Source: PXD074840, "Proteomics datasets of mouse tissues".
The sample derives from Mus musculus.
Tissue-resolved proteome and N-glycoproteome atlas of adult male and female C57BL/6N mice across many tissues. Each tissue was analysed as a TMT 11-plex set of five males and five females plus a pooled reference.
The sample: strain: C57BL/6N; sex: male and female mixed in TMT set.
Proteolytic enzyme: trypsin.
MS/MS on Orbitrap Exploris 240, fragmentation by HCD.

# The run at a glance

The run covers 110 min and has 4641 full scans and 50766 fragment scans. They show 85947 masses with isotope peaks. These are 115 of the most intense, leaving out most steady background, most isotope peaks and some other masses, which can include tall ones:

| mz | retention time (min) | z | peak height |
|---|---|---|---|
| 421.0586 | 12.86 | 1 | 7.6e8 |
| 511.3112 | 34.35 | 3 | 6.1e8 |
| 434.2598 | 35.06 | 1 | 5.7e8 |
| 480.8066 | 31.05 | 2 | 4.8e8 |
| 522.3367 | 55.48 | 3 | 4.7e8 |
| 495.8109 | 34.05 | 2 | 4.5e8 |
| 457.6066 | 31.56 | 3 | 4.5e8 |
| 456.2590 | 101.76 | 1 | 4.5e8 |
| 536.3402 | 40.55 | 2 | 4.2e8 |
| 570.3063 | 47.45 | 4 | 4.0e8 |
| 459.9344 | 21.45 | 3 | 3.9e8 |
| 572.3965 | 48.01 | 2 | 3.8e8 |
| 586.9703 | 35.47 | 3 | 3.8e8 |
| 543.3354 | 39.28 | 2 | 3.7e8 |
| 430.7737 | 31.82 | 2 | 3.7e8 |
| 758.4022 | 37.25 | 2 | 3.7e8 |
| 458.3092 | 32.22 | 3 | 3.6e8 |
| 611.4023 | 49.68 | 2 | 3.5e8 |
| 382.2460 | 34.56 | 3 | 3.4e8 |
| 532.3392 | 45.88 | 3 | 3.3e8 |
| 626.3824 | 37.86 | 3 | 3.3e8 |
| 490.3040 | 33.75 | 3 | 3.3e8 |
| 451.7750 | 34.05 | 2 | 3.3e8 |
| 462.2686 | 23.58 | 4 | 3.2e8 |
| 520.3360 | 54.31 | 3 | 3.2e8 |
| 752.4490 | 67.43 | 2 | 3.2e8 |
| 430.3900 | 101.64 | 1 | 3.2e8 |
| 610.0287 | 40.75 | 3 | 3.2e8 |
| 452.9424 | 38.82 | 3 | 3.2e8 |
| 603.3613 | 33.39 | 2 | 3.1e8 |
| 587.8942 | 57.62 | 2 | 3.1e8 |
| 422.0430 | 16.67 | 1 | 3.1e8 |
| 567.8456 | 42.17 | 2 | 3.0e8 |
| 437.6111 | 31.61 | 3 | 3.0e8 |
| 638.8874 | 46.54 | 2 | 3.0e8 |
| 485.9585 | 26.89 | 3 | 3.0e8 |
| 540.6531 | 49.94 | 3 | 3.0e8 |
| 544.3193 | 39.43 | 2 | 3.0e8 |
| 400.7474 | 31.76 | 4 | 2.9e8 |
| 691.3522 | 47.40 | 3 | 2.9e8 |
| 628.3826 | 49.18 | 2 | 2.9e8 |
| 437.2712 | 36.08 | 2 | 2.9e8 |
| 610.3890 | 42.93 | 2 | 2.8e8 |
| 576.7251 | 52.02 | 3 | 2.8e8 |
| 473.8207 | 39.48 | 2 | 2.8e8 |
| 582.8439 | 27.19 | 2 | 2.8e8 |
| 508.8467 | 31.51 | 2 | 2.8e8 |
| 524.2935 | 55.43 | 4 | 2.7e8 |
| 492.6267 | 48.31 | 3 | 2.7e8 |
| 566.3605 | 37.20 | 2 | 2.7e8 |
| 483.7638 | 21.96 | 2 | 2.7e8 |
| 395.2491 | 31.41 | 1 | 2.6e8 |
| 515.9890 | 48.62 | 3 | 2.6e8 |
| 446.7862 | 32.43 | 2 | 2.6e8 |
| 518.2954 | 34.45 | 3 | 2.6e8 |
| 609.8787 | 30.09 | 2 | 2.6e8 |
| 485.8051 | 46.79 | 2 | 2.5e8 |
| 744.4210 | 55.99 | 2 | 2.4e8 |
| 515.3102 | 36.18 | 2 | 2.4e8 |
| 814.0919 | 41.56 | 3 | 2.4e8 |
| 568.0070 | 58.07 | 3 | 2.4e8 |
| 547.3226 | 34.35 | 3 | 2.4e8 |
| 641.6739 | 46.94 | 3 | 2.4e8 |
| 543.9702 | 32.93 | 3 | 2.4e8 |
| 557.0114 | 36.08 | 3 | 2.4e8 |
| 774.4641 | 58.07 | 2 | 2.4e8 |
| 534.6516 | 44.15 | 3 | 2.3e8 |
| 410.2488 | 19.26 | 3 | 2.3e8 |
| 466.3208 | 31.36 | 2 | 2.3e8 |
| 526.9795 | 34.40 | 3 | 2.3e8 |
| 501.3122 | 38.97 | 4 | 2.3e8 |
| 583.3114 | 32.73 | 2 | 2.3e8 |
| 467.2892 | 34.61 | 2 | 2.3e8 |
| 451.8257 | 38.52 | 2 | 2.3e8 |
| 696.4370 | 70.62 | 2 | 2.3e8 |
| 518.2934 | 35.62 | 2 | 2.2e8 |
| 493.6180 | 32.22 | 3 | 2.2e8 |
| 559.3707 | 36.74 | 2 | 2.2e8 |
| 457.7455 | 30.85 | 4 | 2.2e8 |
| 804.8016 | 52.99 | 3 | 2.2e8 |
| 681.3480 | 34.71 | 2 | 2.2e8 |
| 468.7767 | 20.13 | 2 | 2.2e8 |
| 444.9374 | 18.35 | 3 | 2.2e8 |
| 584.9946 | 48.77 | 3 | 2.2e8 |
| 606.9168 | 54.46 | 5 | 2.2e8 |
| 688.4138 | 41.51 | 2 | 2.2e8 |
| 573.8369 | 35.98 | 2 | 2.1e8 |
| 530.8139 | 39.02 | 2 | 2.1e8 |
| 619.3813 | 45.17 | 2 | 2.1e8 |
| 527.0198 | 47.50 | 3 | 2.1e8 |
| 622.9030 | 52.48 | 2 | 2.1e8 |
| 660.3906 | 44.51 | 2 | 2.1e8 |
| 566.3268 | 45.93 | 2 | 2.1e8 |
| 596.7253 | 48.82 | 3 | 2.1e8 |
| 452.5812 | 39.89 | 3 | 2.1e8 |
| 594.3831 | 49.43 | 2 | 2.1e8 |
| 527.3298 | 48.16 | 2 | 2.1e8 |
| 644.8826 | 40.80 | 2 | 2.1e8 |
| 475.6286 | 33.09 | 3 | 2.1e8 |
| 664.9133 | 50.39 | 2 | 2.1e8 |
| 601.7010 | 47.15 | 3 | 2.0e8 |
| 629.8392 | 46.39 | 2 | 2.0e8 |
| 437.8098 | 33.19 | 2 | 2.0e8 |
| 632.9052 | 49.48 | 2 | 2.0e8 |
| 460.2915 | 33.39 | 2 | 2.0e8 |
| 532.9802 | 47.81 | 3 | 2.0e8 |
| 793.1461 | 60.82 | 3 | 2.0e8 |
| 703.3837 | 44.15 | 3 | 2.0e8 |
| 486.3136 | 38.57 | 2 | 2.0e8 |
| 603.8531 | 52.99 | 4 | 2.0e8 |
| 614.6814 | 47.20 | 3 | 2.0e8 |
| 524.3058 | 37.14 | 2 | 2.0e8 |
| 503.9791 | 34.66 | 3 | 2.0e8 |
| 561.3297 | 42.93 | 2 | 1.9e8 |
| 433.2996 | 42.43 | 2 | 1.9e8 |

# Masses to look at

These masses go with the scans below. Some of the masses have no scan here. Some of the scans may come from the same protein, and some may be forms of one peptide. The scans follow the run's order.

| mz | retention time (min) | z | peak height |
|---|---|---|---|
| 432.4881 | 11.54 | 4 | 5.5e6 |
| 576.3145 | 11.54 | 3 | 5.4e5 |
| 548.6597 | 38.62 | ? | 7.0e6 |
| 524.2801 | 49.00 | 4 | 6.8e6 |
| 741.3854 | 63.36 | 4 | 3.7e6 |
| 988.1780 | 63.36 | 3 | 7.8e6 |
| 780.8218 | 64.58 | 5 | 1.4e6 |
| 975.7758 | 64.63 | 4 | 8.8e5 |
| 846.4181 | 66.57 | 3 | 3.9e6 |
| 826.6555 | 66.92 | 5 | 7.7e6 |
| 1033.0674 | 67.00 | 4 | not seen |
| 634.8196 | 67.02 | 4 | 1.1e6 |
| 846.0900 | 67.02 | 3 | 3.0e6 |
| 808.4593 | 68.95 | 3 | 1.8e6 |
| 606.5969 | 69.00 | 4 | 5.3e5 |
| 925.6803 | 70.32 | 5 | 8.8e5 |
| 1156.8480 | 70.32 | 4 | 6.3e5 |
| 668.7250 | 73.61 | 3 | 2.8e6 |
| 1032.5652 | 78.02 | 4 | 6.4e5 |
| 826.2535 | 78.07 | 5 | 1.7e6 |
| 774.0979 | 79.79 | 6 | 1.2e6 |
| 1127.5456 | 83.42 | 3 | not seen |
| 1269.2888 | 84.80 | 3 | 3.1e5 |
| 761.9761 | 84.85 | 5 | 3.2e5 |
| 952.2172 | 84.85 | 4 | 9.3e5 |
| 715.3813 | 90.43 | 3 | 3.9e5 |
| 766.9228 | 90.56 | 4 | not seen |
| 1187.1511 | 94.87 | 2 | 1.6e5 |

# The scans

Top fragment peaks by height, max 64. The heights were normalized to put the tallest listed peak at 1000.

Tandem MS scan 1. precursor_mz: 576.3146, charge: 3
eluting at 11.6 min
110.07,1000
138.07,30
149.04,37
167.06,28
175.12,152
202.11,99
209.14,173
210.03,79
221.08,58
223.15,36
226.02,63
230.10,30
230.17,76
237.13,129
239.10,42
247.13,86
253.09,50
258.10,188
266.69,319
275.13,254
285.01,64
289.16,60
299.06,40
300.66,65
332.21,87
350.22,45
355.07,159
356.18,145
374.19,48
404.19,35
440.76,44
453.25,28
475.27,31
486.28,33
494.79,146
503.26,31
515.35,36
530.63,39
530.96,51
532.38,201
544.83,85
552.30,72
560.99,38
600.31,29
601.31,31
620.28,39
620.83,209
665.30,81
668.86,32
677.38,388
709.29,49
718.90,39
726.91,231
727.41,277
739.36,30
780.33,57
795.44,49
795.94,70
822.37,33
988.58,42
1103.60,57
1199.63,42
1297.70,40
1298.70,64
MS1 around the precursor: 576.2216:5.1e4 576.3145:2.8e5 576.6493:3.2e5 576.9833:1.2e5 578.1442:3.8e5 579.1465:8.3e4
Proposed peptide: HHVLHDQNVDK(tmt)R 0.99
Matched peaks:
110.07: immonium H
138.07: b2++
175.12: y1
209.14: internal HV-CO
230.17: cleaved tag
237.13: internal HV
247.13: a2
253.09: internal HD
266.69: y2++
275.13: b2
350.22: internal HVL
356.18: b3-H2O
374.19: b3
486.28: y6-NH3++
494.79: y6++
515.35: y2-NH3
530.63: y11+++
530.96: y11+++ iso1
532.38: y2
552.30: y7++
620.83: y8++
668.86: y9-NH3++
677.38: y9++
726.91: y10++
727.41: y10++ iso1
739.36: b6
795.44: y11++
795.94: y11++ iso1
988.58: y6
1103.60: y7

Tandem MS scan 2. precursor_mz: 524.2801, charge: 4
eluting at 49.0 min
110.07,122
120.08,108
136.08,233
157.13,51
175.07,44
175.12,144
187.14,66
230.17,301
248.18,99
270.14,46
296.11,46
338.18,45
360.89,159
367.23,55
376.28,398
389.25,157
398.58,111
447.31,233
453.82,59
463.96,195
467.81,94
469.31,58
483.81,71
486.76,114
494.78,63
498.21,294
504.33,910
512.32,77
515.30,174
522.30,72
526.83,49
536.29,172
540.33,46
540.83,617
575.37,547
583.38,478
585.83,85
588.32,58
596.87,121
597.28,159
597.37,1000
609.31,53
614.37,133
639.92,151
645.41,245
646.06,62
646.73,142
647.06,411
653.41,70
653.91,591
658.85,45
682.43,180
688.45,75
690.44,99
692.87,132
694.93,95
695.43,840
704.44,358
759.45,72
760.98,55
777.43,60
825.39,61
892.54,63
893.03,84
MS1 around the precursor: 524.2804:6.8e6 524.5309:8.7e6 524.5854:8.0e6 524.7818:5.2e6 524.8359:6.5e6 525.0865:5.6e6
Proposed peptide: NTFHK(tmt)DVVVDLVC(cam)YR 0.90
Matched peaks:
110.07: immonium H
120.08: immonium F
136.08: immonium Y
175.12: y1
230.17: cleaved tag
338.18: y2
486.76: b6++
498.21: y3
536.29: b7++
585.83: b8++
597.28: y4
692.87: b10++
825.39: y6

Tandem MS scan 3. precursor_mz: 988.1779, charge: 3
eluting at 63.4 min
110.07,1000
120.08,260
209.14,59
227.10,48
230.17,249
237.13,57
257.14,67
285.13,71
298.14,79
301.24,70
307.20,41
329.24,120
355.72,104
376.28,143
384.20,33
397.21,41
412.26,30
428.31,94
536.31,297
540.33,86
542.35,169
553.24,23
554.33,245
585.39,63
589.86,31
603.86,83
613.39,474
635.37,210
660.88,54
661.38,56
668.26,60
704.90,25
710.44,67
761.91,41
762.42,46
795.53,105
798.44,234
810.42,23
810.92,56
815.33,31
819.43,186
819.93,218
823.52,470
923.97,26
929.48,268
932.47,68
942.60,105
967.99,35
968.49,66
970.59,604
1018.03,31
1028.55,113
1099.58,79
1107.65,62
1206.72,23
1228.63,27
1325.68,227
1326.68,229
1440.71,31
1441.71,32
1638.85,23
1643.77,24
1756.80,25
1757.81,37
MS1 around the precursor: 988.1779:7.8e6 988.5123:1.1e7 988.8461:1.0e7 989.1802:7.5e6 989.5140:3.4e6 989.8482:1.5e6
Proposed peptide: (tmt)-VVNAPIFHVNSDDPEAVMYVC(cam)K(tmt) 0.99
Matched peaks:
110.07: immonium H
120.08: immonium F
209.14: internal HV-CO
227.10: internal PE
230.17: cleaved tag
237.13: internal HV
257.14: internal FH-CO
285.13: internal FH
298.14: internal PEA
301.24: a1
329.24: b1
376.28: y1
384.20: internal FHV
397.21: internal PEAV
428.31: b2
536.31: y2
542.35: b3
554.33: b8++
585.39: a4
603.86: b9++
613.39: b4
635.37: y3
660.88: b10++
661.38: b10++ iso1
710.44: b5
761.91: b12++
762.42: b12++ iso1
795.53: a6
798.44: y4
810.42: b13-H2O++
810.92: b13-NH3++
819.43: b13++
819.93: b13++ iso1
823.52: b6
923.97: b15-NH3++
929.48: y5
932.47: b15++
942.60: a7
967.99: b16++
968.49: b16++ iso1
970.59: b7
1028.55: y6
1099.58: y7
1107.65: b8
1206.72: b9
1228.63: y8
1325.68: y9
1326.68: y9 iso1
1440.71: y10
1441.71: y10 iso1
1756.80: y13
1757.81: y13 iso1

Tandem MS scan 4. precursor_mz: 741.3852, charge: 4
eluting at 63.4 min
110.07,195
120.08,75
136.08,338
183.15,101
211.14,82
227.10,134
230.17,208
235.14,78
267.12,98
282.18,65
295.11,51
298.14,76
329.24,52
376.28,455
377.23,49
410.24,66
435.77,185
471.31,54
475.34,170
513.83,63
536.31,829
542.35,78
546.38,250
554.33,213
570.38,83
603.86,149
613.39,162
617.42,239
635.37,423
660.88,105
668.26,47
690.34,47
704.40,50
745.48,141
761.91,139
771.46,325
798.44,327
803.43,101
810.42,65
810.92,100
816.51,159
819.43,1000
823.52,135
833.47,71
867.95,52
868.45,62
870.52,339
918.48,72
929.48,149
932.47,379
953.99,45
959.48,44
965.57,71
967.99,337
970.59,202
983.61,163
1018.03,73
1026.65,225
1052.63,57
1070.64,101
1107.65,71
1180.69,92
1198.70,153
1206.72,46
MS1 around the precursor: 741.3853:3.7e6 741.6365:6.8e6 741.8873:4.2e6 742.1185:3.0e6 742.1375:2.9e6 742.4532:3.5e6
The same neutral mass as scan 3, at another charge and at about the same time. Shared peaks include scan 3's b13++, b15++, b16++, y1, y2, y3, y4 and y5.
Proposed peptide: (tmt)-VVNAPIFHVNSDDPEAVMYVC(cam)K(tmt) 0.99
Matched peaks:
110.07: immonium H
120.08: immonium F
136.08: immonium Y
183.15: internal PI-CO
211.14: internal PI
227.10: internal PE
230.17: cleaved tag
267.12: internal MY-CO
282.18: internal API
295.11: internal MY
298.14: internal PEA
329.24: b1
376.28: y1
536.31: y2
542.35: b3
554.33: b8++
603.86: b9++
613.39: b4
635.37: y3
660.88: b10++
704.40: b11++
761.91: b12++
798.44: y4
810.42: b13-H2O++
810.92: b13-NH3++
819.43: b13++
823.52: b6
867.95: b14++
868.45: b14++ iso1
929.48: y5
932.47: b15++
959.48: b16-NH3++
967.99: b16++
970.59: b7
1107.65: b8
1206.72: b9
Apparently also in the isolation window: (tmt)-LQVSNVLSQPLAQAAVK(tmt), 3+, precursor 742.12. Ions: b2 471.31, y2 475.34, y3 546.38, b3 570.38, y4 617.42, y5 745.48, b5 771.46, y6 816.51, b6 870.52, b7 983.61, y8 1026.65, b8 1070.64, b9 1198.70

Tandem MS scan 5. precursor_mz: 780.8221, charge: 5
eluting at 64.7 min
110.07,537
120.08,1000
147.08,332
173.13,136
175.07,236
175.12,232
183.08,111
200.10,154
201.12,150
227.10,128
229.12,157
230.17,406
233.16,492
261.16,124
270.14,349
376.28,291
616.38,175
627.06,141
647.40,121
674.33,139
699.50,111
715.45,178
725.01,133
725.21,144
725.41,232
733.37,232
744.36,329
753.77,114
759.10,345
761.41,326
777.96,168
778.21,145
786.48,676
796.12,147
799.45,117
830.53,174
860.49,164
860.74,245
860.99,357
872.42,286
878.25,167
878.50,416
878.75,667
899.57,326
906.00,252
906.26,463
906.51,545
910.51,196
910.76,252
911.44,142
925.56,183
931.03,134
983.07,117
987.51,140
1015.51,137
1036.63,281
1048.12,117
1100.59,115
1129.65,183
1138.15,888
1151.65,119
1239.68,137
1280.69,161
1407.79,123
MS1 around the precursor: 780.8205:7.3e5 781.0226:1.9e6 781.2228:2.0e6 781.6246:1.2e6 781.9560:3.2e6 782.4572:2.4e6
Proposed peptide: SSLATMAHAQSLVEAQPNVDK(tmt)LVEDHLAVQSLIR 0.90
Matched peaks:
110.07: immonium H
147.08: a2
175.07: b2
175.12: y1
230.17: cleaved tag
270.14: b3-H2O
616.38: y5
715.45: y6
759.10: y18+++
786.48: y7
899.57: y8
925.56: y14++
983.07: y15++
1036.63: y9
1129.65: y18-NH3++
1138.15: y18++
1151.65: y10
1280.69: y11

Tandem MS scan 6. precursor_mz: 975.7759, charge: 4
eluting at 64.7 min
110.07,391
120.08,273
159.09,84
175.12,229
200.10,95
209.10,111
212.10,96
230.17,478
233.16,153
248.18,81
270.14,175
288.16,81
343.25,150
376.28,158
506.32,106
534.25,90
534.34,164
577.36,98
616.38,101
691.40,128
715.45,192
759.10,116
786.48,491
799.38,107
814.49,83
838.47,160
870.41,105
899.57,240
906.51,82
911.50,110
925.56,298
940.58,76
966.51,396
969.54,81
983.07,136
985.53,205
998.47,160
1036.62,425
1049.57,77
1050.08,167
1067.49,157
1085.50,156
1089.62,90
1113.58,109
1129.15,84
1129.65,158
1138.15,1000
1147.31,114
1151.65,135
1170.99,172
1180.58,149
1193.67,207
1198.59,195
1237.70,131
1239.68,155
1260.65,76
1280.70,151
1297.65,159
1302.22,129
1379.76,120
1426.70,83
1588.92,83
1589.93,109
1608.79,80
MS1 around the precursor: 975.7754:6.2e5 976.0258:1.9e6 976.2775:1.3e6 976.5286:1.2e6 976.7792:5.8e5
Same neutral mass as scan 5, at another charge and at about the same time. The peaks in common include that scan's y8, y9, y10, y11, y14++, y15++, y18++ and y18+++.
Proposed peptide: SSLATMAHAQSLVEAQPNVDK(tmt)LVEDHLAVQSLIR 0.99
Matched peaks:
110.07: immonium H
175.12: y1
200.10: internal AQ
209.10: internal AH
212.10: internal PN
230.17: cleaved tag
270.14: b3-H2O
288.16: b3
534.25: b11-H2O++
616.38: y5
715.45: y6
759.10: y18+++
786.48: y7
799.38: b8
870.41: b9
899.57: y8
925.56: y14++
983.07: y15++
998.47: b10
1036.62: y9
1067.49: b11-H2O
1085.50: b11
1089.62: y17++
1129.15: y18-H2O++
1129.65: y18-NH3++
1138.15: y18++
1151.65: y10
1180.58: b12-H2O
1193.67: y19-NH3++
1198.59: b12
1237.70: y20++
1280.70: y11
1297.65: b13
1302.22: y21++
1379.76: y12
1426.70: b14

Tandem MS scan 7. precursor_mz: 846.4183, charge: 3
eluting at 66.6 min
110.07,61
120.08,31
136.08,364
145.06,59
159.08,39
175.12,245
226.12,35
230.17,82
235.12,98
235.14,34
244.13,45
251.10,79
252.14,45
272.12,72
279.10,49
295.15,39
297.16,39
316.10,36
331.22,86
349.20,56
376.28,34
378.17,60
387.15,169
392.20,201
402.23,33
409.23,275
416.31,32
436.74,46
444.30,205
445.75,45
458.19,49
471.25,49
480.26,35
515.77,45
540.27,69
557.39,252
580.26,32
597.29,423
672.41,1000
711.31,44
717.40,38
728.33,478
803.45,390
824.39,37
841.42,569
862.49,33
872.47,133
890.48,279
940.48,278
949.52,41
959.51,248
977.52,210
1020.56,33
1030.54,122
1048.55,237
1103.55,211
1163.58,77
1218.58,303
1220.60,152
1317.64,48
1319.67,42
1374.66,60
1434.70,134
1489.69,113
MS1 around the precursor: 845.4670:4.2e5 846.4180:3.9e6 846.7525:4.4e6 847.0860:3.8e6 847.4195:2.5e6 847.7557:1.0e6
Proposed peptide: (tmt)-TIIDMSSAN(deam)GVDYVIMGMPHR 0.99
Matched peaks:
110.07: immonium H
136.08: immonium Y
159.08: internal SA
175.12: y1
230.17: cleaved tag
235.12: internal PH
251.10: internal DY-CO
272.12: internal N(deam)GV
279.10: internal DY
295.15: y2-NH3
331.22: b1
378.17: internal VDY
387.15: internal N(deam)GVD
392.20: y3-NH3
409.23: y3
416.31: a2
444.30: b2
540.27: y4
557.39: b3
580.26: y5-NH3
597.29: y5
672.41: b4
711.31: y6-NH3
728.33: y6
803.45: b5
824.39: y15++
841.42: y7
862.49: a6
872.47: b6-H2O
890.48: b6
940.48: y8
949.52: a7
959.51: b7-H2O
977.52: b7
1020.56: a8
1030.54: b8-H2O
1048.55: b8
1103.55: y9
1163.58: b9
1218.58: y10
1220.60: b10
1317.64: y11
1319.67: b11
1374.66: y12
1434.70: b12
1489.69: y13

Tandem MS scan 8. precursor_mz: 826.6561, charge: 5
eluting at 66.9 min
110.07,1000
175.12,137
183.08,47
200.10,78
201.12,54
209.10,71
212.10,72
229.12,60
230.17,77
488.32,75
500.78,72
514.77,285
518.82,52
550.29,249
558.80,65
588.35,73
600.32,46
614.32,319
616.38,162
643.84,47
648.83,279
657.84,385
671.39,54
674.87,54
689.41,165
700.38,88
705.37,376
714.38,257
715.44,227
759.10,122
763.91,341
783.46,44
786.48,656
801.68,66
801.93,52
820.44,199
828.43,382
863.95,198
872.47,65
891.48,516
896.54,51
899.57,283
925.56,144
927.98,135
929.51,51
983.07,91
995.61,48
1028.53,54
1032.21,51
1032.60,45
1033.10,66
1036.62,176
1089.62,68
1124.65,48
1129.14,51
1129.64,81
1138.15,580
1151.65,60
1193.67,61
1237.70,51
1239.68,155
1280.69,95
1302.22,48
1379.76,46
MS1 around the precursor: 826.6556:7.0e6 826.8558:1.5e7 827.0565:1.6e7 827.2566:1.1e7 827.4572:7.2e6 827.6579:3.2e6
Relative to scan 6, the neutral mass is about 229.17 Da heavier. Shared peaks include scan 6's y12, y14++, y15++, y17++, y18++, y18+++, y20++ and y21++. Moved by the same mass: scan 6's b8 to 1028.53.
Proposed peptide: (tmt)-SSLATMAHAQSLVEAQPNVDK(tmt)LVEDHLAVQSLIR 0.99
Matched peaks:
110.07: immonium H
175.12: y1
200.10: internal AQ
201.12: internal SL
209.10: internal AH
212.10: internal PN
229.12: internal VE
230.17: cleaved tag
488.32: y4
514.77: b8++
518.82: y9++
550.29: b9++
588.35: b4
614.32: b10++
616.38: y5
648.83: b11-H2O++
657.84: b11++
671.39: b5-H2O
689.41: b5
705.37: b12-H2O++
714.38: b12++
715.44: y6
759.10: y18+++
763.91: b13++
783.46: internal PNVDK(tmt)
786.48: y7
820.44: b6
828.43: b14++
863.95: b15++
891.48: b7
896.54: internal PNVDK(tmt)L
899.57: y8
925.56: y14++
927.98: b16++
983.07: y15++
1028.53: b8
1032.60: y16++
1033.10: y16++ iso1
1036.62: y9
1089.62: y17++
1129.14: y18-H2O++
1129.64: y18-NH3++
1138.15: y18++
1151.65: y10
1193.67: y19-NH3++
1237.70: y20++
1280.69: y11
1302.22: y21++
1379.76: y12

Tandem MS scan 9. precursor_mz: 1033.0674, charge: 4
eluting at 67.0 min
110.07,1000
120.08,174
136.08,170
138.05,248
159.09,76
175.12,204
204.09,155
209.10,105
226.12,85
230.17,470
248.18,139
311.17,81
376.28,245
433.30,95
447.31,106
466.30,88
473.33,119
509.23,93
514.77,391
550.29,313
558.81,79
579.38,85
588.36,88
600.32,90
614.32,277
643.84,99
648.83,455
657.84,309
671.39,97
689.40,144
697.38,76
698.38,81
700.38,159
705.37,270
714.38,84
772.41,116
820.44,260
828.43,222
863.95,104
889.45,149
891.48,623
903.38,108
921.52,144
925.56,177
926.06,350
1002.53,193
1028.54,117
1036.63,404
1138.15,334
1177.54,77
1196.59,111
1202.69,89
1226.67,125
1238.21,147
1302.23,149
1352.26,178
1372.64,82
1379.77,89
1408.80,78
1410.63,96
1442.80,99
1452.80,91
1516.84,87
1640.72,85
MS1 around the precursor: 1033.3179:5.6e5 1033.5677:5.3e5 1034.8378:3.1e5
Same neutral mass as scan 8, at another charge and at about the same time. Shared peaks include scan 8's b14++, b15++, y1, y9, y12, y14++, y18++ and y21++.
Proposed peptide: (tmt)-SSLATMAHAQSLVEAQPNVDK(tmt)LVEDHLAVQSLIR 0.99
Matched peaks:
110.07: immonium H
175.12: y1
209.10: internal AH
226.12: internal QP
230.17: cleaved tag
311.17: internal PNV
514.77: b8++
550.29: b9++
588.36: b4
614.32: b10++
648.83: b11-H2O++
657.84: b11++
671.39: b5-H2O
689.40: b5
705.37: b12-H2O++
714.38: b12++
820.44: b6
828.43: b14++
863.95: b15++
891.48: b7
925.56: y14++
926.06: y14++ iso1
1028.54: b8
1036.63: y9
1138.15: y18++
1302.23: y21++
1379.77: y12
1442.80: y24-H2O++

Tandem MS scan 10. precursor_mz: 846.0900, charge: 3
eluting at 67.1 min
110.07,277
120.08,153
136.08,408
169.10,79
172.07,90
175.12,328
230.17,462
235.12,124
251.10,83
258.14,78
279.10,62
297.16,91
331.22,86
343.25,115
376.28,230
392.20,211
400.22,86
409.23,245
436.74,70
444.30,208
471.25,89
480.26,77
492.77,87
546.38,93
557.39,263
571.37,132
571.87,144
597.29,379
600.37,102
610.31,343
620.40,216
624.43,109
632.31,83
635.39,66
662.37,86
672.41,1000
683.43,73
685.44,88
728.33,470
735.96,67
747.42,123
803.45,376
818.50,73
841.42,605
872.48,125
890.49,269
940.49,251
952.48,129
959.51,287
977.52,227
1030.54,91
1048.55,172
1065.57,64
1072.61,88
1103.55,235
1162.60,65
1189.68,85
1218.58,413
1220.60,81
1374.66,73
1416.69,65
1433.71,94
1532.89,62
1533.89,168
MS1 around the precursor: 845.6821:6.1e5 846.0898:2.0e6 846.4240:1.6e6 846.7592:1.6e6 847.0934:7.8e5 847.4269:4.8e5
Relative to scan 7, this peptide measures about 0.98 Da lighter. The peaks in common include that scan's y3, y5, y6, y7, y8, y9, y10 and y12. Shifted by that mass: scan 7's b9 to 1162.60, b12 to 1433.71.
Proposed peptide: (tmt)-TIIDMSSANGVDYVIMGMPHR 0.99
Matched peaks:
110.07: immonium H
136.08: immonium Y
172.07: internal NG
175.12: y1
230.17: cleaved tag
235.12: internal PH
251.10: internal DY-CO
279.10: internal DY
331.22: b1
392.20: y3-NH3
409.23: y3
444.30: b2
557.39: b3
597.29: y5
672.41: b4
728.33: y6
803.45: b5
841.42: y7
872.48: b6-H2O
890.49: b6
940.49: y8
959.51: b7-H2O
977.52: b7
1030.54: b8-H2O
1048.55: b8
1103.55: y9
1162.60: b9
1218.58: y10
1374.66: y12
1416.69: b12-NH3
1433.71: b12

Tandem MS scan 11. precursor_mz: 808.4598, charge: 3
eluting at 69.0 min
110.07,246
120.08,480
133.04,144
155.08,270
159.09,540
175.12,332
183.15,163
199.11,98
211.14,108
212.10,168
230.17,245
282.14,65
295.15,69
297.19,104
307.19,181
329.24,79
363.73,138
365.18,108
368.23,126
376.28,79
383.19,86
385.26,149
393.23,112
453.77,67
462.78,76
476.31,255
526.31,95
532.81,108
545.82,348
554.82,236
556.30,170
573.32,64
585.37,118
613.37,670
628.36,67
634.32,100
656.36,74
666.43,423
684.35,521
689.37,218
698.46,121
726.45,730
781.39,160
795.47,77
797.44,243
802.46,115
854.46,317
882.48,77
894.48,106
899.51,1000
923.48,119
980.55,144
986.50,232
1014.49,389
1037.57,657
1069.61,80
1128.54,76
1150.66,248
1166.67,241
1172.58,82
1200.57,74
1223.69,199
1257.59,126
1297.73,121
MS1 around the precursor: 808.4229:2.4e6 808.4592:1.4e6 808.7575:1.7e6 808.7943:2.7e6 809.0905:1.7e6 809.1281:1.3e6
Proposed peptide: (tmt)-VFHLPTTTFIGGQEPALPLR 0.99
Matched peaks:
110.07: immonium H
120.08: immonium F
175.12: y1
183.15: internal LP-CO
199.11: internal PT
211.14: internal LP
230.17: cleaved tag
307.19: b3++
329.24: b1
363.73: b4++
368.23: y3-NH3
385.26: y3
453.77: b6-H2O++
462.78: b6++
476.31: b2
554.82: b8-H2O++
585.37: a3
613.37: b3
628.36: b9-H2O++
666.43: y6
698.46: a4
726.45: b4
795.47: y7
802.46: precursor-H2O+++
980.55: y9
1037.57: y10
1150.66: y11
1297.73: y12
Apparently also in the isolation window: (tmt)-YYQLGC(cam)WGPGLPLYTLHR, 3+, precursor 808.42. Ions: y4 526.31, b2 556.30, b3 684.35, y5 689.37, b4 797.44, b5 854.46, y7 899.51, b6 1014.49, y9 1069.61, y10 1166.67, b7 1200.57, y11 1223.69, b8 1257.59

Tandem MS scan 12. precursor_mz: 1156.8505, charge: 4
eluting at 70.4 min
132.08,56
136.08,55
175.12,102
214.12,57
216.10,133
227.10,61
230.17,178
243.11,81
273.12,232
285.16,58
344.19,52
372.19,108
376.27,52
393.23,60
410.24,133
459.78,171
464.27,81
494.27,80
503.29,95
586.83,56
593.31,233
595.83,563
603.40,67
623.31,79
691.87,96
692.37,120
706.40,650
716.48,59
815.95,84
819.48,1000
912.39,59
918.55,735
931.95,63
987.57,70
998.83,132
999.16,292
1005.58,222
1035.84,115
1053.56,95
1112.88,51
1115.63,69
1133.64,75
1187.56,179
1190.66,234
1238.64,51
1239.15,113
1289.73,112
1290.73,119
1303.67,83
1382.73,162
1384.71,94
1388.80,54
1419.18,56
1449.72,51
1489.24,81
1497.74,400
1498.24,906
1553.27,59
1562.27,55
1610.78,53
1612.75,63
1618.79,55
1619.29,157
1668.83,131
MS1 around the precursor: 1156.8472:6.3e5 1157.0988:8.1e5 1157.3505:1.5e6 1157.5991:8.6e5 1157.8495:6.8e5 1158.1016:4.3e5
Proposed peptide: (tmt)-YAELLVSQGVVNQPEYEEEISK(tmt)YDK(tmt)IC(cam)EEAFTR 0.99
Matched peaks:
136.08: immonium Y
175.12: y1
214.12: internal VN
216.10: internal SQ
227.10: internal PE
230.17: cleaved tag
243.11: internal NQ
273.12: internal SQG
285.16: internal QGV
372.19: internal VSQG
393.23: b1
464.27: b2
494.27: y4
593.31: b3
623.31: y5
691.87: y9++
692.37: y9++ iso1
706.40: b4
819.48: b5
912.39: y7
918.55: b6
987.57: b7-H2O
998.83: y20+++
999.16: y20+++ iso1
1005.58: b7
1115.63: b8-H2O
1133.64: b8
1190.66: b9
1238.64: y16++
1239.15: y16++ iso1
1289.73: b10
1290.73: b10 iso1
1382.73: y9
1388.80: b11
1489.24: y20-NH3++
1497.74: y10
1553.27: y21-NH3++
1618.79: y22++
1619.29: y22++ iso1

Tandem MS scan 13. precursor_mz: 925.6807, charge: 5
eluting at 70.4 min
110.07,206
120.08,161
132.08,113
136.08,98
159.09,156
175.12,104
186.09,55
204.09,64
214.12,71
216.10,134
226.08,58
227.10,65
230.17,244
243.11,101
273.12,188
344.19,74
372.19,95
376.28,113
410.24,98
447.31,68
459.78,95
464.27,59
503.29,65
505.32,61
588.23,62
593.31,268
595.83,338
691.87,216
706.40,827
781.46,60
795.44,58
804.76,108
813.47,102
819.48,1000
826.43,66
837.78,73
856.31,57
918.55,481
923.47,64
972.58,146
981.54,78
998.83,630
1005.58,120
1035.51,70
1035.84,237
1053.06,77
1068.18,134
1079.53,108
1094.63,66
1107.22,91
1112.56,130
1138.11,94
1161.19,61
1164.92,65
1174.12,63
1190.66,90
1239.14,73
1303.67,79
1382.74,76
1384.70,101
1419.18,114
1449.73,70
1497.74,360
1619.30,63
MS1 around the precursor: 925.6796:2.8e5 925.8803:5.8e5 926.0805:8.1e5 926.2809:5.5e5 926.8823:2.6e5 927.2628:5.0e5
Same neutral mass as scan 12, at another charge and at about the same time. The peaks in common include that scan's b6, b7, b9, y1, y9, y9++, y10 and y20+++.
Proposed peptide: (tmt)-YAELLVSQGVVNQPEYEEEISK(tmt)YDK(tmt)IC(cam)EEAFTR 0.99
Matched peaks:
120.08: immonium F
136.08: immonium Y
175.12: y1
186.09: internal QG
214.12: internal VN
216.10: internal SQ
227.10: internal PE
230.17: cleaved tag
243.11: internal NQ
273.12: internal SQG
372.19: internal VSQG
464.27: b2
593.31: b3
691.87: y9++
706.40: b4
819.48: b5
918.55: b6
923.47: y18+++
998.83: y20+++
1005.58: b7
1053.06: y13++
1079.53: y22+++
1112.56: y23+++
1174.12: y15++
1190.66: b9
1382.74: y9
1384.70: y18++
1497.74: y10

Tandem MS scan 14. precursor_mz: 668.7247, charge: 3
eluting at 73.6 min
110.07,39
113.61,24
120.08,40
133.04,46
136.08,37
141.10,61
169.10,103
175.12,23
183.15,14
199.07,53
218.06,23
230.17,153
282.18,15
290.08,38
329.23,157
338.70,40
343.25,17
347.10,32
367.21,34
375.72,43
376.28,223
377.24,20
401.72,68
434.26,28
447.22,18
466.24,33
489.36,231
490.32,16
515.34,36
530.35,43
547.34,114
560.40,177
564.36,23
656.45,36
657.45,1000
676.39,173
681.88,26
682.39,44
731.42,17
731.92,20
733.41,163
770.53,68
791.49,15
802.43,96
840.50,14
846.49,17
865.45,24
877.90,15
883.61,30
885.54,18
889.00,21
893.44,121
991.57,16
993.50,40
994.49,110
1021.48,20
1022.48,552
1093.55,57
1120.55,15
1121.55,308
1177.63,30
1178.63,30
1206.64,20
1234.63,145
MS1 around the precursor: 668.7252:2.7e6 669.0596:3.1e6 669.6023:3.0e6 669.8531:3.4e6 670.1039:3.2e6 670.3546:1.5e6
Proposed peptide: (tmt)-FGLEGC(cam)EVLIPALK(tmt) 0.99
Matched peaks:
120.08: immonium F
133.04: immonium C(cam)
141.10: internal PA-CO
169.10: internal PA
218.06: internal GC(cam)
230.17: cleaved tag
282.18: internal IPA
290.08: internal C(cam)E
329.23: y4++
347.10: internal EGC(cam)
376.28: y1
377.24: b1
434.26: b2
489.36: y2
547.34: b3
560.40: y3
657.45: y4
676.39: b4
733.41: b5
770.53: y5
865.45: a6
883.61: y6
893.44: b6
994.49: a7
1022.48: b7
1093.55: a8
1121.55: b8
1206.64: a9
1234.63: b9

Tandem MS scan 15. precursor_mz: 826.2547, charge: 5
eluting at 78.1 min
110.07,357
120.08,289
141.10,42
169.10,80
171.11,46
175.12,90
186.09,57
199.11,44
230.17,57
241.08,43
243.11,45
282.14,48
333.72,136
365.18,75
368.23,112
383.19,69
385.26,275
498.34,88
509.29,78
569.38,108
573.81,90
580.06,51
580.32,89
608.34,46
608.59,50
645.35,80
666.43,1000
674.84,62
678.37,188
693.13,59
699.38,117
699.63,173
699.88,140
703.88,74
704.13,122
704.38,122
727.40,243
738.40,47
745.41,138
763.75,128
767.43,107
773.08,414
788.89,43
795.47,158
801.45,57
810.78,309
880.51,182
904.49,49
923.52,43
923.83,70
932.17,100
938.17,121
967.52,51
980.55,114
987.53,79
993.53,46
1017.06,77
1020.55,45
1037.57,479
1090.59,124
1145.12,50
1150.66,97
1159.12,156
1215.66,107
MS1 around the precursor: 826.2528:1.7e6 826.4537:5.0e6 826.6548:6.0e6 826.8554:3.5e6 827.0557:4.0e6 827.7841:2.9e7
Compared with scan 11, the neutral mass is about 1703.88 Da heavier. The peaks in common include scan 11's y1, y3, y6, y7, y9, y10 and y11. Shifted by that mass, divided by the ion's charge: scan 11's b3++ to 1159.12 (b16++ here), b4++ to 1215.66 (b17++ here).
Proposed peptide: (tmt)-LGFYGLHESDLDK(tmt)VFHLPTTTFIGGQEPALPLR 0.99
Matched peaks:
110.07: immonium H
120.08: immonium F
141.10: internal PA-CO
169.10: internal PA
171.11: internal GL
175.12: y1
186.09: internal GQ
199.11: internal PT
230.17: cleaved tag
243.11: internal GGQ
333.72: y6++
368.23: y3-NH3
385.26: y3
498.34: y4
509.29: b7++
569.38: y5
573.81: b8++
645.35: b13+++
666.43: y6
674.84: b10++
678.37: b14+++
727.40: b15+++
767.43: b5
773.08: b16+++
788.89: b12++
795.47: y7
810.78: b17+++
880.51: b6
923.52: y8
967.52: b13++
980.55: y9
1017.06: b14++
1020.55: y10-NH3
1037.57: y10
1090.59: b15++
1150.66: y11
1159.12: b16++
1215.66: b17++

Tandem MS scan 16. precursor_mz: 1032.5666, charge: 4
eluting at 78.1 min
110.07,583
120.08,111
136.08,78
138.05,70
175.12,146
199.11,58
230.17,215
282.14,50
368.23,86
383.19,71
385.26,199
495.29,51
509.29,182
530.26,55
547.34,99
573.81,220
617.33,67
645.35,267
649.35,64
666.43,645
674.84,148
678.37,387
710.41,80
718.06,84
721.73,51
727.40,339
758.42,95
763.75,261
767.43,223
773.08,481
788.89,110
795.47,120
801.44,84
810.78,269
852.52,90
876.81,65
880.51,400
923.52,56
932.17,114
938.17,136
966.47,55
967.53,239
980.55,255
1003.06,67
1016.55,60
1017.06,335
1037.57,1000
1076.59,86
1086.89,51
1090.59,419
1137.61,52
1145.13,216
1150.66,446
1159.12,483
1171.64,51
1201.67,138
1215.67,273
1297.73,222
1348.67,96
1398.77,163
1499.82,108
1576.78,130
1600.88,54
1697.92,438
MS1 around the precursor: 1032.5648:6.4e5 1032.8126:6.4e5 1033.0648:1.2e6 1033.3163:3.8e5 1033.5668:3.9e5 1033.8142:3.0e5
The same neutral mass as scan 15, in a different charge state and at about the same time. Recurring here: that scan's y1, y3, y6, y7, y8, y9, y10 and y11.
Proposed peptide: (tmt)-LGFYGLHESDLDK(tmt)VFHLPTTTFIGGQEPALPLR 0.99
Matched peaks:
110.07: immonium H
120.08: immonium F
136.08: immonium Y
175.12: y1
199.11: internal PT
230.17: cleaved tag
368.23: y3-NH3
385.26: y3
509.29: b7++
547.34: b3
573.81: b8++
617.33: b9++
645.35: b13+++
666.43: y6
674.84: b10++
678.37: b14+++
710.41: b4
727.40: b15+++
767.43: b5
773.08: b16+++
788.89: b12++
795.47: y7
810.78: b17+++
852.52: a6
876.81: b19+++
880.51: b6
923.52: y8
967.53: b13++
980.55: y9
1017.06: b14++
1037.57: y10
1090.59: b15++
1150.66: y11
1159.12: b16++
1215.67: b17++
1297.73: y12
1348.67: b10
1398.77: y13
1499.82: y14
1576.78: b12
1600.88: y15
1697.92: y16

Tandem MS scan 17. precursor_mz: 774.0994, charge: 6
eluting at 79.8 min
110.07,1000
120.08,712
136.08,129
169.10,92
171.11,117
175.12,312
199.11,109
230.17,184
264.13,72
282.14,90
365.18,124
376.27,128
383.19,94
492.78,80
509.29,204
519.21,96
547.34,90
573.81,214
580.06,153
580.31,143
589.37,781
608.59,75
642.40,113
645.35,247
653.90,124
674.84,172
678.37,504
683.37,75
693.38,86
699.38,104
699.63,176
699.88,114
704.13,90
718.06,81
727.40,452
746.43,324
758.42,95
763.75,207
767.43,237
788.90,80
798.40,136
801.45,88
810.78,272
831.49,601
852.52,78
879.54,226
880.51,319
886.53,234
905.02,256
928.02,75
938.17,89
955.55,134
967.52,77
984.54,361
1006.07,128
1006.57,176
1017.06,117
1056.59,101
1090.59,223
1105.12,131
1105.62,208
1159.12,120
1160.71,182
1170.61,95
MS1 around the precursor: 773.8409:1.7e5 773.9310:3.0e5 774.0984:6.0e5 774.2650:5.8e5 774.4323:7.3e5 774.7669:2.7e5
Proposed peptide: (tmt)-LGFYGLHESDLDK(tmt)VFHLPTTTFIGGQEPALPLREIIR as its M+1 isotope 0.99
Matched peaks:
110.07: immonium H
120.08: immonium F
136.08: immonium Y
169.10: internal PA
171.11: internal GL
175.12: y1
199.11: internal PT
230.17: cleaved tag
509.29: b7++
547.34: b3
573.81: b8++
589.37: y10++
645.35: b13+++
653.90: y11++
674.84: b10++
678.37: b14+++
727.40: b15+++
746.43: y13++
767.43: b5
788.90: b12++
810.78: b17+++
831.49: y15++
852.52: a6
879.54: y7-NH3
880.51: b6
905.02: y16++
955.55: y17++
967.52: b13++
1006.07: y18++
1006.57: y18++ iso1
1017.06: b14++
1056.59: y19++
1090.59: b15++
1105.12: y20++
1105.62: y20++ iso1
1159.12: b16++
1160.71: y10-NH3

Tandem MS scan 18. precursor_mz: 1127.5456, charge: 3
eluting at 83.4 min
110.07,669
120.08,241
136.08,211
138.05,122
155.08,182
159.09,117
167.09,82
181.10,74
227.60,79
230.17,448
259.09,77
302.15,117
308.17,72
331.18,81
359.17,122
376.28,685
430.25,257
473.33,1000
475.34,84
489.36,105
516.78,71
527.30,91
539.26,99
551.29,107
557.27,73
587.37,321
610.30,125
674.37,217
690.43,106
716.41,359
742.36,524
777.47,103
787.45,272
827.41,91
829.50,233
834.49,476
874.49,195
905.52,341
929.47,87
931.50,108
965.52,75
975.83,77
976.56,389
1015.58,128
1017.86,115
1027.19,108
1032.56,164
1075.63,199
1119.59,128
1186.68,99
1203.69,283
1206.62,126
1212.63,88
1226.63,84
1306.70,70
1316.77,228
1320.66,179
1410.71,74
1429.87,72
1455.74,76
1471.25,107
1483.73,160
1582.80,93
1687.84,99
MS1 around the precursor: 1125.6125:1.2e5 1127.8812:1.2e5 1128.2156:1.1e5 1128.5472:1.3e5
Proposed peptide: (tmt)-AEPFLSGTSSNYVEEMYC(cam)AWLENPK(tmt) 0.99
Matched peaks:
120.08: immonium F
136.08: immonium Y
159.09: immonium W
230.17: cleaved tag
259.09: internal EE
376.28: y1
430.25: b2
473.33: y2
527.30: b3
587.37: y3
674.37: b4
716.41: y4
787.45: b5
829.50: y5
874.49: b6
931.50: b7
1015.58: y6
1032.56: b8
1119.59: b9
1206.62: b10
1320.66: b11
1455.74: a12
1483.73: b12
1582.80: b13

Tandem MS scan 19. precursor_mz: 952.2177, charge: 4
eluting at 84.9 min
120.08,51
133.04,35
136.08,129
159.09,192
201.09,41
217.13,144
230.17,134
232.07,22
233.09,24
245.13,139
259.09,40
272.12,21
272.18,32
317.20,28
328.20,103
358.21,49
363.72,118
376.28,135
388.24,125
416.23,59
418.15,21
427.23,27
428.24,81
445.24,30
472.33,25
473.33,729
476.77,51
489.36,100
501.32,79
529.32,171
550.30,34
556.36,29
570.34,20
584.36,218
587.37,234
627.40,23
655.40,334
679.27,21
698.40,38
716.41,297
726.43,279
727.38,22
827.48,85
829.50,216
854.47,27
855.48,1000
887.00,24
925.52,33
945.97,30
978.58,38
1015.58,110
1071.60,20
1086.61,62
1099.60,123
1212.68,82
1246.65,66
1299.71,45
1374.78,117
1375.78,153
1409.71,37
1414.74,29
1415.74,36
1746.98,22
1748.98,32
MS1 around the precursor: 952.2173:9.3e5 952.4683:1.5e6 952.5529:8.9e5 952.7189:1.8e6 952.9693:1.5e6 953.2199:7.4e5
Relative to scan 18, the neutral mass is about 425.23 Da heavier. Recurring here: scan 18's y1, y2, y3, y4, y5 and y6. Shifted by that mass: that scan's b2 to 855.48 (b7 here), b4 to 1099.60 (b9 here), b5 to 1212.68 (b10 here), b6 to 1299.71 (b11 here).
Proposed peptide: (tmt)-SAPVAAEPFLSGTSSNYVEEMYC(cam)AWLENPK(tmt) 0.99
Matched peaks:
120.08: immonium F
133.04: immonium C(cam)
136.08: immonium Y
159.09: immonium W
201.09: internal AE
217.13: internal PF-CO
230.17: cleaved tag
232.07: internal C(cam)A
245.13: internal PF
259.09: internal EE
272.12: internal AAE
317.20: b1
358.21: internal PFL
376.28: y1
388.24: b2
418.15: internal C(cam)AW
445.24: internal PFLS
473.33: y2
556.36: a4
570.34: y3-NH3
584.36: b4
587.37: y3
627.40: a5
655.40: b5
698.40: y4-H2O
716.41: y4
726.43: b6
827.48: a7
829.50: y5
855.48: b7
1015.58: y6
1071.60: a9
1086.61: y7
1099.60: b9
1212.68: b10
1246.65: y8
1299.71: b11
1409.71: y9

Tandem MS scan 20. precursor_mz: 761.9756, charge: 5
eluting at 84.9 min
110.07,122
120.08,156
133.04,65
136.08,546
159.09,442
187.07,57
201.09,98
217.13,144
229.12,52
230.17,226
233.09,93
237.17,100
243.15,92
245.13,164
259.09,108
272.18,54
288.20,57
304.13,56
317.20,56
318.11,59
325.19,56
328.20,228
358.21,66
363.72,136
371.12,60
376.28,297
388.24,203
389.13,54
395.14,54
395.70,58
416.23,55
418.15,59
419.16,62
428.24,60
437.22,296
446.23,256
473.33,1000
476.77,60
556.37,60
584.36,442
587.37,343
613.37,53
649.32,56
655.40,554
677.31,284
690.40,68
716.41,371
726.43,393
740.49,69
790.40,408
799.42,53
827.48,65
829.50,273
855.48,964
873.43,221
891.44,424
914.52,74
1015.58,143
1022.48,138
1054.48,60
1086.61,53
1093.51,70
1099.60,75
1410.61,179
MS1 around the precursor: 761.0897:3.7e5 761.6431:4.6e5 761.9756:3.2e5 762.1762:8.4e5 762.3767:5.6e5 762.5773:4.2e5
Same neutral mass as scan 19, at another charge and at about the same time. Recurring here: that scan's b9, y1, y2, y3, y4, y5, y6 and y7.
Proposed peptide: (tmt)-SAPVAAEPFLSGTSSNYVEEMYC(cam)AWLENPK(tmt) 0.90
Matched peaks:
120.08: immonium F
133.04: immonium C(cam)
136.08: immonium Y
159.09: immonium W
201.09: internal AE
217.13: internal PF-CO
229.12: internal VE
230.17: cleaved tag
237.17: y2++
245.13: internal PF
259.09: internal EE
317.20: b1
358.21: internal PFL
376.28: y1
388.24: b2
395.14: internal YC(cam)A
418.15: internal C(cam)AW
473.33: y2
556.37: a4
584.36: b4
587.37: y3
655.40: b5
716.41: y4
726.43: b6
827.48: a7
829.50: y5
855.48: b7
1015.58: y6
1086.61: y7
1099.60: b9

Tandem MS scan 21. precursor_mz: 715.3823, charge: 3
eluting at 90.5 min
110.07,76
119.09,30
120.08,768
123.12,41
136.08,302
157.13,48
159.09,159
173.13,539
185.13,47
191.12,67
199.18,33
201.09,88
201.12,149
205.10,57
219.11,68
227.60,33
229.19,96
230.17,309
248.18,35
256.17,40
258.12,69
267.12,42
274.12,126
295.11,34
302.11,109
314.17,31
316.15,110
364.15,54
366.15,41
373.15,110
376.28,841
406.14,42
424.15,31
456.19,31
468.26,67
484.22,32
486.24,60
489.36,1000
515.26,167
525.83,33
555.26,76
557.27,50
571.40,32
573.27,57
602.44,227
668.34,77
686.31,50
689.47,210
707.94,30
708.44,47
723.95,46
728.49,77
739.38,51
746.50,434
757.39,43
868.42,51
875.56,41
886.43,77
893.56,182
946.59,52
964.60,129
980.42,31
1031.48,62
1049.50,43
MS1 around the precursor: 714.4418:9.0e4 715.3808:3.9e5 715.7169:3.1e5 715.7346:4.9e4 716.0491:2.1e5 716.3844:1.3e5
Proposed peptide: TVDWALAEYMAFGSLLK(tmt) 0.99
Matched peaks:
120.08: immonium F
136.08: immonium Y
157.13: internal AL-CO
159.09: immonium W
173.13: a2
185.13: internal AL
191.12: internal AF-CO
201.09: internal AE
201.12: b2
205.10: internal FG
219.11: internal AF
230.17: cleaved tag
256.17: internal ALA
258.12: internal WA
267.12: internal YM-CO
274.12: internal DW-CO
295.11: internal YM
302.11: internal DW
314.17: internal LAE
316.15: b3
364.15: internal AEY
366.15: internal YMA
373.15: internal DWA
376.28: y1
406.14: internal EYM-H2O
424.15: internal EYM
484.22: b4-H2O
486.24: internal DWAL
489.36: y2
555.26: b5-H2O
573.27: b5
602.44: y3
668.34: b6-H2O
689.47: y4
728.49: y5-H2O
739.38: b7-H2O
746.50: y5
757.39: b7
868.42: b8-H2O
875.56: y6-H2O
886.43: b8
893.56: y6
946.59: y7-H2O
964.60: y7
1031.48: b9-H2O
1049.50: b9

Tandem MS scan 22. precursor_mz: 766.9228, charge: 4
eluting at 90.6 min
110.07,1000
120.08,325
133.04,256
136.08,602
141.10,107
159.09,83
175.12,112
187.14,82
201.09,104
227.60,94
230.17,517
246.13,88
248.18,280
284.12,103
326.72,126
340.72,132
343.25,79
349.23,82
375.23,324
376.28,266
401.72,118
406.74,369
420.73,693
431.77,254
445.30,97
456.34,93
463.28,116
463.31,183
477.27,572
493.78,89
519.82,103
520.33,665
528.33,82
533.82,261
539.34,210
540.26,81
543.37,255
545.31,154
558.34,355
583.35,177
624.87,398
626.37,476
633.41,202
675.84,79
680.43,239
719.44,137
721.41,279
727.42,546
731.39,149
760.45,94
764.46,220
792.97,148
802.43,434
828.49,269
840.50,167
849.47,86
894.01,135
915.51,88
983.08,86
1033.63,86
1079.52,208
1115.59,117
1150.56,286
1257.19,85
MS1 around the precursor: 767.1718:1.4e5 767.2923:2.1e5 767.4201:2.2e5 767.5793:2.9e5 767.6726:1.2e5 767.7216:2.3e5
Proposed peptide: (tmt)-TVDWALAEYMAFGSLLK(tmt)EGIHVR 0.90
Matched peaks:
110.07: immonium H
120.08: immonium F
136.08: immonium Y
159.09: immonium W
175.12: y1
230.17: cleaved tag
545.31: b3
719.44: y11++
731.39: b4
792.97: y12++
802.43: b5
828.49: y13++
894.01: y14++
915.51: b6
1115.59: b8

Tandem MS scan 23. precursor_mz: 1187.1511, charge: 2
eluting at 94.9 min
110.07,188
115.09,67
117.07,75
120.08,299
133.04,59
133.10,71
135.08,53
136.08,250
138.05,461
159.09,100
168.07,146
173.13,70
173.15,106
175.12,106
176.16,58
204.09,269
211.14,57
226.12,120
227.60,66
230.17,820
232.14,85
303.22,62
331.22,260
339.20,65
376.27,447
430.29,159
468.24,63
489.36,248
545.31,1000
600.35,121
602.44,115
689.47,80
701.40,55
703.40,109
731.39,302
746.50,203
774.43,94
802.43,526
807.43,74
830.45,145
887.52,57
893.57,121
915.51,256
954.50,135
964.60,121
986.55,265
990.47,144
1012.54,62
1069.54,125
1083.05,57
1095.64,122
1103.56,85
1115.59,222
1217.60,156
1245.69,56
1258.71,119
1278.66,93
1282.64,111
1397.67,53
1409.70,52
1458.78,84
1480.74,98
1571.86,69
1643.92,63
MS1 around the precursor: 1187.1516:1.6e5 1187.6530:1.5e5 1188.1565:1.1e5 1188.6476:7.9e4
Relative to scan 21, the neutral mass is about 229.16 Da heavier. The peaks in common include scan 21's y1, y2, y3, y4, y5, y6 and y7. Moved by the same mass: scan 21's b2 to 430.29, b3 to 545.31, b5 to 802.43, b7 to 986.55, b8 to 1115.59.
Proposed peptide: (tmt)-TVDWALAEYMAFGSLLK(tmt) 0.99
Matched peaks:
120.08: immonium F
136.08: immonium Y
159.09: immonium W
230.17: cleaved tag
303.22: a1
331.22: b1
376.27: y1
430.29: b2
489.36: y2
545.31: b3
602.44: y3
689.47: y4
703.40: a4
731.39: b4
746.50: y5
774.43: a5
802.43: b5
887.52: a6
893.57: y6
915.51: b6
964.60: y7
986.55: b7
1095.64: y8
1115.59: b8
1258.71: y9
1278.66: b9
1409.70: b10
1458.78: y11
1480.74: b11
1571.86: y12

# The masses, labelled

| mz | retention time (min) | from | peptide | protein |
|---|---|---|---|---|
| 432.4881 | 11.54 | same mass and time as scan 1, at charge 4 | HHVLHDQNVDK(tmt)R | Ogdh |
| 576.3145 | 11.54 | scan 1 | HHVLHDQNVDK(tmt)R | Ogdh |
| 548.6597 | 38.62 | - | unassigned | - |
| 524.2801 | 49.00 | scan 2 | NTFHK(tmt)DVVVDLVC(cam)YR | Ogdh |
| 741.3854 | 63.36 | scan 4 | (tmt)-VVNAPIFHVNSDDPEAVMYVC(cam)K(tmt) | Ogdh |
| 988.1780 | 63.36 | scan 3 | (tmt)-VVNAPIFHVNSDDPEAVMYVC(cam)K(tmt) | Ogdh |
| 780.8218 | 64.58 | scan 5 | SSLATMAHAQSLVEAQPNVDK(tmt)LVEDHLAVQSLIR | Ogdh |
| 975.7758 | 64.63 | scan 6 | SSLATMAHAQSLVEAQPNVDK(tmt)LVEDHLAVQSLIR | Ogdh |
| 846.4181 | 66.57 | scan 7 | (tmt)-TIIDMSSAN(deam)GVDYVIMGMPHR | Ogdh |
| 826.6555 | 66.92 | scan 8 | (tmt)-SSLATMAHAQSLVEAQPNVDK(tmt)LVEDHLAVQSLIR | Ogdh |
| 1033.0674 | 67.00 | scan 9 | (tmt)-SSLATMAHAQSLVEAQPNVDK(tmt)LVEDHLAVQSLIR | Ogdh |
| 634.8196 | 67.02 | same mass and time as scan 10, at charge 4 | (tmt)-TIIDMSSANGVDYVIMGMPHR | Ogdh |
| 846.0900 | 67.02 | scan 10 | (tmt)-TIIDMSSANGVDYVIMGMPHR | Ogdh |
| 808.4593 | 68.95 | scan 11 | (tmt)-VFHLPTTTFIGGQEPALPLR | Ogdh |
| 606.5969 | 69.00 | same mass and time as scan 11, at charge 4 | (tmt)-VFHLPTTTFIGGQEPALPLR | Ogdh |
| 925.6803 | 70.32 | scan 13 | (tmt)-YAELLVSQGVVNQPEYEEEISK(tmt)YDK(tmt)IC(cam)EEAFTR | Ogdh |
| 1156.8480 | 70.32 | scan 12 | (tmt)-YAELLVSQGVVNQPEYEEEISK(tmt)YDK(tmt)IC(cam)EEAFTR | Ogdh |
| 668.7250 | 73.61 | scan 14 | (tmt)-FGLEGC(cam)EVLIPALK(tmt) | Ogdh |
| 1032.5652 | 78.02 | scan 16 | (tmt)-LGFYGLHESDLDK(tmt)VFHLPTTTFIGGQEPALPLR | Ogdh |
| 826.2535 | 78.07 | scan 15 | (tmt)-LGFYGLHESDLDK(tmt)VFHLPTTTFIGGQEPALPLR | Ogdh |
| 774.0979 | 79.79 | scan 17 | (tmt)-LGFYGLHESDLDK(tmt)VFHLPTTTFIGGQEPALPLREIIR as its M+1 isotope | Ogdh |
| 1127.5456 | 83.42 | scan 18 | (tmt)-AEPFLSGTSSNYVEEMYC(cam)AWLENPK(tmt) | Ogdh |
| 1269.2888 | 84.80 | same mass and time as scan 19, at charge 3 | (tmt)-SAPVAAEPFLSGTSSNYVEEMYC(cam)AWLENPK(tmt) | Ogdh |
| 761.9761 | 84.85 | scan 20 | (tmt)-SAPVAAEPFLSGTSSNYVEEMYC(cam)AWLENPK(tmt) | Ogdh |
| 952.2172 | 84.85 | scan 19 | (tmt)-SAPVAAEPFLSGTSSNYVEEMYC(cam)AWLENPK(tmt) | Ogdh |
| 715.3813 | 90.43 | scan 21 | TVDWALAEYMAFGSLLK(tmt) | Ogdh |
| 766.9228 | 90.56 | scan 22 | (tmt)-TVDWALAEYMAFGSLLK(tmt)EGIHVR | Ogdh |
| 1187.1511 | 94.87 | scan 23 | (tmt)-TVDWALAEYMAFGSLLK(tmt) | Ogdh |

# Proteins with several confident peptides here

- Scans 1, 2, 3, 4, 5, 6, 7, 8, 9, 10, 11, 12, 13, 14, 15, 16, 17, 18, 19, 20, 21, 22 and 23: 14 peptides of 2-oxoglutarate dehydrogenase complex component E1 (Ogdh, Q60597). These scans cover residues 41-70, 102-135, 172-208, 278-312, 467-488, 495-509, 540-572, 650-672 and 687-698 of its 1023 residues.